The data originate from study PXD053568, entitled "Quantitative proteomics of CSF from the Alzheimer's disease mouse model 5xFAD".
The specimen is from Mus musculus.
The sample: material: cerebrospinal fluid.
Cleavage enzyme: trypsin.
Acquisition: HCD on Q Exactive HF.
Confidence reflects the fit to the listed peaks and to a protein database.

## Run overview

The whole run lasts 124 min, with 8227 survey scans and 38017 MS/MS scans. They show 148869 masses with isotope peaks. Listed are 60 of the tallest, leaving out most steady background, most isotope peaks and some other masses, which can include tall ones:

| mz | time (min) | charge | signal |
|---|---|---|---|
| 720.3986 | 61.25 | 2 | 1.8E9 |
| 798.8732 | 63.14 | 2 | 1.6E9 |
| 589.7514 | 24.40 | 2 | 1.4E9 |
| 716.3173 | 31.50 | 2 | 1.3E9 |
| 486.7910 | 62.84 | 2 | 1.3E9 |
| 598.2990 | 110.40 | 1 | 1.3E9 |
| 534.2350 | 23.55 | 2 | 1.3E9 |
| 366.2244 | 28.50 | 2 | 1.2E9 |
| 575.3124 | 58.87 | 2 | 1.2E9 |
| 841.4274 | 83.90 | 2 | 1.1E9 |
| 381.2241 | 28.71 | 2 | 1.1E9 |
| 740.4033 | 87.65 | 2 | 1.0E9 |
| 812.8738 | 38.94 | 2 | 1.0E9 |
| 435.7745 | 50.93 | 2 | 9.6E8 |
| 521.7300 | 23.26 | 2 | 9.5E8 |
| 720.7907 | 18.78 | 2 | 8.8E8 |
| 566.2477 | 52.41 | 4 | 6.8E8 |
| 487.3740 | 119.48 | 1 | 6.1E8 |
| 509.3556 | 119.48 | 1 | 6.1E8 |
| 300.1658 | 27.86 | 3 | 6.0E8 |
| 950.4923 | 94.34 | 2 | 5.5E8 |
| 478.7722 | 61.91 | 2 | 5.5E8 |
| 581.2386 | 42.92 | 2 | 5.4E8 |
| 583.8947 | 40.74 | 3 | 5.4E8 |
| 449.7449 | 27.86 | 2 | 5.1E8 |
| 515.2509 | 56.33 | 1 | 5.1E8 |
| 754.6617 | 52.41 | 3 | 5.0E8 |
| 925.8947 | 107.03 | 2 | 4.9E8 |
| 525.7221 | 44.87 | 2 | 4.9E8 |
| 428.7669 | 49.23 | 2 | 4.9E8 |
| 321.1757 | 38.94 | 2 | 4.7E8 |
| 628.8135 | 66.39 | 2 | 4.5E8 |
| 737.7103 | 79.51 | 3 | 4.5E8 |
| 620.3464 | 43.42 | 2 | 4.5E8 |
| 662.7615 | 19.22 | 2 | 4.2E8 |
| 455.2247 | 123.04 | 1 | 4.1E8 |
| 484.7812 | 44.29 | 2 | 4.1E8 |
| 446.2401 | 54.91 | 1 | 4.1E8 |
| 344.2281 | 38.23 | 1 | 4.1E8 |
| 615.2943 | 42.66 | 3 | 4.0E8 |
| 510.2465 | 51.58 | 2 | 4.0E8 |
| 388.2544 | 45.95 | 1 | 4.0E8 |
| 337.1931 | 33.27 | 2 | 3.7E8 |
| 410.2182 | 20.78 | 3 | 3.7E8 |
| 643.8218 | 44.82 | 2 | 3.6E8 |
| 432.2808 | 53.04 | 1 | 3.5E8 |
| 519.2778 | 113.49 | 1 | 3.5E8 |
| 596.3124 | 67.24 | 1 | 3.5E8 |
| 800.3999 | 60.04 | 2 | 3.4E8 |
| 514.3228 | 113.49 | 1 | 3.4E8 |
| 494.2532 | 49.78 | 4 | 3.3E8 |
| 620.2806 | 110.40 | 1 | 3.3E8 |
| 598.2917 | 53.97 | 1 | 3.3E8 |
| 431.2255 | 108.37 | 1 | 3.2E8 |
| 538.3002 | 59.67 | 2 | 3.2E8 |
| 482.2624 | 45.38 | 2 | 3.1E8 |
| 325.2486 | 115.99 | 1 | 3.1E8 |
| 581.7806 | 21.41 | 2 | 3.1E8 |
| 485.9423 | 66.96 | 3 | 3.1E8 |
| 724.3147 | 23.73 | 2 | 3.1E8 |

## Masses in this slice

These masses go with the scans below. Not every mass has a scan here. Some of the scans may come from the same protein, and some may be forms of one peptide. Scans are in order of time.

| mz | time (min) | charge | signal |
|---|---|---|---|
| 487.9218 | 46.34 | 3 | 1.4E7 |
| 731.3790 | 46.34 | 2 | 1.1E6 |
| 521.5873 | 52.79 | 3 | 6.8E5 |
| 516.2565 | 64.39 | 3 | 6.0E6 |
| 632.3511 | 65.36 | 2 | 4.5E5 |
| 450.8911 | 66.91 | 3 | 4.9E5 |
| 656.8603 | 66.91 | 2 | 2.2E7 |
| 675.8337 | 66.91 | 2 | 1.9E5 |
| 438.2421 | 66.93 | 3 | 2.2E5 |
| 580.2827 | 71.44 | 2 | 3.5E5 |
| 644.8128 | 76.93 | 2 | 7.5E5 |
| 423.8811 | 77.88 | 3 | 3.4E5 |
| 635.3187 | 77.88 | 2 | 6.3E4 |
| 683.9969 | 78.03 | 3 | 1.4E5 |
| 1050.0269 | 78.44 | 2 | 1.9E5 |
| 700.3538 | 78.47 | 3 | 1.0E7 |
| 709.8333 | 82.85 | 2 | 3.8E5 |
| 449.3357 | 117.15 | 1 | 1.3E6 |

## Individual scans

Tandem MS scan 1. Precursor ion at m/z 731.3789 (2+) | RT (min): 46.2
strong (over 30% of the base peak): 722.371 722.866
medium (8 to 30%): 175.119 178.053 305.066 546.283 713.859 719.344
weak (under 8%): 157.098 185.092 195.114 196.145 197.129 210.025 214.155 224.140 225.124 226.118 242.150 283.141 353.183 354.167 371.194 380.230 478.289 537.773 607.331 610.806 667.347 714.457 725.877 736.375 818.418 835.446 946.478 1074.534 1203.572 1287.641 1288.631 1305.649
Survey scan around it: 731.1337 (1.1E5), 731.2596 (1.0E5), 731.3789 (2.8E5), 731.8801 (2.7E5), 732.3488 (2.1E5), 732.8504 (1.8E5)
Annotated peaks:
722.866,precursor-NH3++
722.371,precursor-H2O++
175.119,y1
546.283,y8++
719.344,y5-NH3
214.155,a2
478.289,y3
1074.534,y8-NH3
818.418,y6-NH3
371.194,b3
607.331,y4
1203.572,y9-NH3
610.806,y9++
835.446,y6
946.478,y7-NH3
242.150,b2
537.773,y8-NH3++
1287.641,b10
736.375,y5
224.140,b2-H2O
225.124,b2-NH3
354.167,b3-NH3
667.347,y10++
353.183,b3-H2O
Possible sequences:
- QLEQQVEEFRR - 99%
Protein: Apolipoprotein A-IV (Apoa4, P06728)

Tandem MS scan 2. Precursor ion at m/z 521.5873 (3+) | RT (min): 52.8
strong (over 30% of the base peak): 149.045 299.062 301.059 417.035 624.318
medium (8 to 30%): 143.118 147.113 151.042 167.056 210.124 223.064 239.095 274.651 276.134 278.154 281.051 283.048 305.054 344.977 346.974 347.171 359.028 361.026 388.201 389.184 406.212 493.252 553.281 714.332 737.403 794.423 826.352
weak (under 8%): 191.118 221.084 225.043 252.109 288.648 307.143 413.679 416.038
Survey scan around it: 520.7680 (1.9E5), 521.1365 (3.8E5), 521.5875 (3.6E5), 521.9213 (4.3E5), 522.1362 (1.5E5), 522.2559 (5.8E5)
Annotated peaks:
624.318,y5
553.281,y4
278.154,y2
826.352,b7
737.403,y6
347.171,AFQ internal
147.113,y1
389.184,y3-NH3
794.423,y7
493.252,b4
388.201,y3-H2O
210.124,b2-H2O
406.212,y3
413.679,b7++
Possible sequences:
- LNHQM(ox)EGLAFQMK - 99%
Protein: Apolipoprotein A-IV (Apoa4, P06728)

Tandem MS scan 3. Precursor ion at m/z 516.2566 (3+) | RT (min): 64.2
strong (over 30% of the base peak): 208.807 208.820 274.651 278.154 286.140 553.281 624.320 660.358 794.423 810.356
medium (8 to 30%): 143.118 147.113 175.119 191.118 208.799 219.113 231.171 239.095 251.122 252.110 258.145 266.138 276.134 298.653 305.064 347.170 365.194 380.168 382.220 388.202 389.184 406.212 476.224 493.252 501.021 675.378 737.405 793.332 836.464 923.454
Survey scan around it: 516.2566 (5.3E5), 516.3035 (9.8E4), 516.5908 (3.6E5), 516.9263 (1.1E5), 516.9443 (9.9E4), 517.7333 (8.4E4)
Against scan 2, the neutral mass is about 15.99 Da lighter. Shared peaks include that scan's b4, y1, y2, y3, y4, y5, y6 and y7. Shifted by that mass: that scan's b7 to 810.356.
Annotated peaks:
624.320,y5
553.281,y4
278.154,y2
794.423,y7
810.356,b7
389.184,y3-NH3
493.252,b4
276.134,FQ internal
347.170,AFQ internal
147.113,y1
388.202,y3-H2O
365.194,b3
406.212,y3
191.118,AF-CO internal
252.110,NH internal
793.332,b7-NH3
737.405,y6
476.224,b4-NH3
219.113,AF internal
380.168,NHQ internal
Possible sequences:
- LNHQMEGLAFQMK - 99%
Protein: Apolipoprotein A-IV (Apoa4, P06728)

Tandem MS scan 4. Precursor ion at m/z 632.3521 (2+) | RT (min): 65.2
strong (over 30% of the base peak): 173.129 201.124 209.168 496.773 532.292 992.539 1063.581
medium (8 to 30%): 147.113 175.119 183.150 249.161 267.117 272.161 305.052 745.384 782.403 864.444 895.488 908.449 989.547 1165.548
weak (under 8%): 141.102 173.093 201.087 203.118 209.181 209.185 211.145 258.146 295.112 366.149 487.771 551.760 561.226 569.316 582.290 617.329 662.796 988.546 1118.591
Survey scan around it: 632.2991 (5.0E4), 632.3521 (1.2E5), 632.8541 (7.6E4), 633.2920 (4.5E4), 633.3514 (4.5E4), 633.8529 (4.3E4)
Annotated peaks:
992.539,y9
201.124,b2
173.129,a2
496.773,y9++
532.292,y10++
1063.581,y10
147.113,y1
782.403,y7
895.488,y8
183.150,PL-CO internal
272.161,b3
487.771,y9-H2O++
211.145,PL internal
258.146,TVG internal
582.290,y5
Possible sequences:
- SLAPLTVGVQEK plus a sodium ion in place of a proton (+21.982 Da), site not determined - 90%
Protein: Apolipoprotein A-IV (Apoa4, P06728)

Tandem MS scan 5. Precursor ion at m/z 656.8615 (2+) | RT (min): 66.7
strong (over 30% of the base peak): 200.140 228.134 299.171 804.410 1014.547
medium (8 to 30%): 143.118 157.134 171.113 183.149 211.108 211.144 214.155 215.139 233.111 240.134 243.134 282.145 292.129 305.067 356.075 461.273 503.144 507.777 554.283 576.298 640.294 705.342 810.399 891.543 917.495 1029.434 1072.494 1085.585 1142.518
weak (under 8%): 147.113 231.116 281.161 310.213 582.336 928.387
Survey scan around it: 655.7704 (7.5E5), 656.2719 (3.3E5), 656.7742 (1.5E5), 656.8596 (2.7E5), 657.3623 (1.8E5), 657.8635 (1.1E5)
Annotated peaks:
1014.547,y9
228.134,b2
299.171,b3
200.140,a2
804.410,y7
705.342,y6
507.777,y9++
1085.585,y10
183.149,PL-CO internal
211.144,PL internal
282.145,b3-NH3
211.108,b2-NH3
554.283,PLVED internal
576.298,y5
461.273,y4
917.495,y8
310.213,PLV internal
147.113,y1
281.161,b3-H2O
Possible sequences:
- NLAPLVEDVQSK - 99%
Protein: Apolipoprotein A-IV (Apoa4, P06728)

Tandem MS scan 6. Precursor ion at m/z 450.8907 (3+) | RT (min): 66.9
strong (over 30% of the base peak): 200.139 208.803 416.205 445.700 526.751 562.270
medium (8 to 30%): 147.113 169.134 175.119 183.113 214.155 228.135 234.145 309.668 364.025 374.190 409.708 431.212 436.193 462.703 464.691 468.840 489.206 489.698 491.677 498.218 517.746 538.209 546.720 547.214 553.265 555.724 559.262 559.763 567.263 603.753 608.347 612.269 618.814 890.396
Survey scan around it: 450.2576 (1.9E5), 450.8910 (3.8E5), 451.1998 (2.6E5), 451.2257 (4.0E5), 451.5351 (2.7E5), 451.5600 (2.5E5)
Against scan 5, this peptide measures about 37.94 Da heavier. Recurring here: that scan's b2 and y1. Shifted by that mass, divided by the ion's charge: scan 5's y9++ to 526.751.
Annotated peaks:
200.139,a2
562.270,y10++
526.751,y9++
147.113,y1
553.265,y10-H2O++
517.746,y9-H2O++
618.814,y11++
234.145,y2
228.135,b2
890.396,b8
Possible sequences:
- NLAPLVEDVQSK plus a calcium ion in place of two protons (+37.947 Da), site not determined - 90%
Protein: Apolipoprotein A-IV (Apoa4, P06728)

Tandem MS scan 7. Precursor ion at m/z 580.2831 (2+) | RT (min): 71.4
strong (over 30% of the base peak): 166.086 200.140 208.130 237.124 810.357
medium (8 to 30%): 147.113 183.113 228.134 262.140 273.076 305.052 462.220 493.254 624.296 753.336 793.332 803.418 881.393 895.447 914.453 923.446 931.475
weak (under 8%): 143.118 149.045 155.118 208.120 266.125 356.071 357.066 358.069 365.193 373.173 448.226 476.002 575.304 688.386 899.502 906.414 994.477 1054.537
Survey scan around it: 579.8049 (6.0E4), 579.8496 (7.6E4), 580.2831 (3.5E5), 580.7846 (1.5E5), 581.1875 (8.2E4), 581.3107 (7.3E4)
Relative to scan 3, the neutral mass is about 387.20 Da lighter. The peaks in common include scan 3's b3, b4 and b7. Moved by the same mass: scan 3's y4 to 166.086 (y1 here), y5 to 237.124 (y2 here).
Annotated peaks:
166.086,y1
200.140,a2
810.357,b7
237.124,y2
462.220,b8++
923.446,b8
493.254,b4
624.296,b5
895.447,a8
753.336,b6
793.332,b7-NH3
228.134,b2
365.193,b3
994.477,b9
906.414,b8-NH3
266.125,HQ internal
Possible sequences:
- LNHQMEGLAF - 99%
Protein: Apolipoprotein A-IV (Apoa4, P06728)

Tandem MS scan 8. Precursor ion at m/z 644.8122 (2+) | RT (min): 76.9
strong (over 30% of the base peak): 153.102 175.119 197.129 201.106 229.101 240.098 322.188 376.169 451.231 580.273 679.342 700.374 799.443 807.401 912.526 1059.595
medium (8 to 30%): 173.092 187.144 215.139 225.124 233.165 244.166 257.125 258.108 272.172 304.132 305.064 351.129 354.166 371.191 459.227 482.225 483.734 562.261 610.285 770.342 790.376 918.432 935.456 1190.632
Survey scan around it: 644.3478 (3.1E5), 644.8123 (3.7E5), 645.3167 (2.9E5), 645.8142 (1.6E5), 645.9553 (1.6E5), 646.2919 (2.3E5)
Annotated peaks:
580.273,y4
679.342,y5
807.401,y6
322.188,y2
240.098,EQ-H2O internal
197.129,a2
451.231,y3
175.119,y1
354.166,b3
225.124,b2
610.285,b5
258.108,EQ internal
790.376,y6-NH3
918.432,y7-NH3
935.456,y7
459.227,y7-H2O++
482.225,b4
257.125,QQ internal
562.261,y4-H2O
371.191,LEQ internal
Possible sequences:
- (pyro)-QLEQQVEEFR - 99%
Protein: Apolipoprotein A-IV (Apoa4, P06728)

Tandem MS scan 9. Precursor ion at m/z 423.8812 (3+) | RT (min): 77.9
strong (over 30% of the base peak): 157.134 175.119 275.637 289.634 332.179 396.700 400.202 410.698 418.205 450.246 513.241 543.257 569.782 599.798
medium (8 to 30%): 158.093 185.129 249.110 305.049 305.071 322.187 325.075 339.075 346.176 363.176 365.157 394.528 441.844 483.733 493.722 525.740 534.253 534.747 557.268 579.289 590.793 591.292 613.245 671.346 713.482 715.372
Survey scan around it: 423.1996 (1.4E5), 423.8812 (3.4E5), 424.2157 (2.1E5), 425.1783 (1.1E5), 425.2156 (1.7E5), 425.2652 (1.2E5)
Annotated peaks:
543.257,y8++
418.205,precursor-NH3+++
157.134,a2
599.798,y9++
450.246,y3
400.202,y9+++
175.119,y1
534.747,y8-NH3++
534.253,y8-H2O++
591.292,y9-H2O++ isotope
185.129,b2
590.793,y9-H2O++
322.187,y2
158.093,y1-NH3
493.722,y7++
Possible sequences:
- ALVQQLEQFR + a calcium ion in place of two protons (+37.947 Da) (site open) - 90%
Protein: Apolipoprotein A-IV (Apoa4, P06728)

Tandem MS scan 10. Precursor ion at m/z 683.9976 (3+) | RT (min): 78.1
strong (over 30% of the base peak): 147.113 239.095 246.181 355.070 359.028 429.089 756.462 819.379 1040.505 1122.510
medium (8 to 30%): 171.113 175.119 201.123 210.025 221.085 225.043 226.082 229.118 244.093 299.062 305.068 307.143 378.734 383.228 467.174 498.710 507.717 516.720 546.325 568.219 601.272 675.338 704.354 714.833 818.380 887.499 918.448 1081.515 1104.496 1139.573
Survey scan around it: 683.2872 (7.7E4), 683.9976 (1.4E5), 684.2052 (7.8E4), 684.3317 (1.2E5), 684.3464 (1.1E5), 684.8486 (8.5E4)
Annotated peaks:
756.462,y7
147.113,y1
507.717,b9-H2O++
378.734,y7++
516.720,b9++
226.082,b2-H2O
244.093,b2
546.325,y5
887.499,y8
Possible sequences:
- ENVDNLHTSMMPLATNLK plus a sodium ion in place of a proton (+21.982 Da), site not determined - 40%
Protein: Apolipoprotein A-IV (Apoa4, P06728), if the peptide is right

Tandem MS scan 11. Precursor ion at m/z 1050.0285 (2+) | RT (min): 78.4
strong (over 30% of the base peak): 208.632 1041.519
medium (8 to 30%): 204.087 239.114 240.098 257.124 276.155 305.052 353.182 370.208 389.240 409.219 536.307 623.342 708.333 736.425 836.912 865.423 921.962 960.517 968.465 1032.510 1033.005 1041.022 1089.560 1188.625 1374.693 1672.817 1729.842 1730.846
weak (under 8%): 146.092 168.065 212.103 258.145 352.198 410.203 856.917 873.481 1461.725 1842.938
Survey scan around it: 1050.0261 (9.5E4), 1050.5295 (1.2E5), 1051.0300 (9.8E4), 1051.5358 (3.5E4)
Annotated peaks:
1041.519,precursor-NH3++
1041.022,precursor-H2O++
1730.846,y16 isotope
257.124,b2
960.517,y8
623.342,y5
240.098,b2-NH3
1374.693,y12
353.182,b3-NH3
1672.817,y15
1188.625,y10
389.240,y3
239.114,b2-H2O
865.423,y16++
836.912,y15++
1729.842,y16
736.425,y6
921.962,y17++
1089.560,y9
536.307,y4
276.155,y2
370.208,b3
968.465,b18-NH3++
409.219,b4-H2O
708.333,b7-NH3
212.103,PN internal
873.481,y7
1461.725,y13
258.145,y2-H2O
856.917,y16-NH3++
1842.938,y17
352.198,b3-H2O
410.203,b4-NH3
Possible sequences:
- QQLGPNSGEVESHLSFLEK - 99%
Protein: Apolipoprotein A-IV (Apoa4, P06728)

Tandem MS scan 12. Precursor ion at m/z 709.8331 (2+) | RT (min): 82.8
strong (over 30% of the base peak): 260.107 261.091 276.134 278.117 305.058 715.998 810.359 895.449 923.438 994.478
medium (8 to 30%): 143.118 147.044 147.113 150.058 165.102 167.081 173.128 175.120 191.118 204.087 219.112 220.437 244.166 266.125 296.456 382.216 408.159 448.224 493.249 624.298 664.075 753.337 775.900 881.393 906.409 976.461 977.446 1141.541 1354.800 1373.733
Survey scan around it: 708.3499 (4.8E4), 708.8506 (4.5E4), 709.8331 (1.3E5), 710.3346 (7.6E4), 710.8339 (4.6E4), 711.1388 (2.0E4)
Compared with scan 3, this peptide measures about 128.10 Da lighter. Recurring here: scan 3's b4 and b7. Moved by the same mass: scan 3's y2 to 150.058 (y1 here), y3 to 278.117 (y2 here).
Annotated peaks:
994.478,b9
260.107,y2-H2O
276.134,FQ internal
923.438,b8
261.091,y2-NH3
810.359,b7
278.117,y2
895.449,a8
219.112,AF internal
408.159,y3-NH3
191.118,AF-CO internal
493.249,b4
624.298,b5
753.337,b6
977.446,b9-NH3
150.058,y1
1141.541,b10
906.409,b8-NH3
266.125,HQ internal
976.461,b9-H2O
Possible sequences:
- LNHQMEGLAFQM - 99%
Protein: Apolipoprotein A-IV (Apoa4, P06728)

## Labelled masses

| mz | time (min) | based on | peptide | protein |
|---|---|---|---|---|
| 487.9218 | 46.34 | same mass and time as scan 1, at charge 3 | QLEQQVEEFRR | Apoa4 |
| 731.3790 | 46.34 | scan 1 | QLEQQVEEFRR | Apoa4 |
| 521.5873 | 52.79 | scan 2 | LNHQM(ox)EGLAFQMK | Apoa4 |
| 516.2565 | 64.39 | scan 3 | LNHQMEGLAFQMK | Apoa4 |
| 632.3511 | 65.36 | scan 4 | SLAPLTVGVQEK with a sodium ion in place of a proton (+21.982 Da); the site is not settled | Apoa4 |
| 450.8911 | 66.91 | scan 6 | NLAPLVEDVQSK and a calcium ion in place of two protons (+37.947 Da), position not fixed by the fragments | Apoa4 |
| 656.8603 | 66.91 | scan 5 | NLAPLVEDVQSK | Apoa4 |
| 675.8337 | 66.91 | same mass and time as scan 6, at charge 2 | NLAPLVEDVQSK with a calcium ion in place of two protons (+37.947 Da) (unlocalised) | Apoa4 |
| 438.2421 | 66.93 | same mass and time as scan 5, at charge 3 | NLAPLVEDVQSK | Apoa4 |
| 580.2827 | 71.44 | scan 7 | LNHQMEGLAF | Apoa4 |
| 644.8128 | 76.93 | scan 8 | (pyro)-QLEQQVEEFR | Apoa4 |
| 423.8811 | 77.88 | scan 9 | ALVQQLEQFR + a calcium ion in place of two protons (+37.947 Da) (site open) | Apoa4 |
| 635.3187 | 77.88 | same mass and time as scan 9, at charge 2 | ALVQQLEQFR, carrying a calcium ion in place of two protons (+37.947 Da) at an undetermined site | Apoa4 |
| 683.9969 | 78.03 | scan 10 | ENVDNLHTSMMPLATNLK with a sodium ion in place of a proton (+21.982 Da) (unlocalised) (only a guess) | Apoa4, if the peptide is right |
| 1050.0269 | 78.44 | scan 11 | QQLGPNSGEVESHLSFLEK | Apoa4 |
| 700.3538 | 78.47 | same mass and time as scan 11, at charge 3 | QQLGPNSGEVESHLSFLEK | Apoa4 |
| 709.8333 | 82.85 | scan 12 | LNHQMEGLAFQM | Apoa4 |
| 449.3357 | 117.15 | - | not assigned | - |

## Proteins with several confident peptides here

- Scans 1, 2, 3, 4, 5, 6, 7, 8, 9, 11 and 12: 9 peptides of Apolipoprotein A-IV (Apoa4, P06728). These scans cover residues 222-246, 266-277, 295-305 and 317-345 of its 395 residues. Scan 10 may belong here too.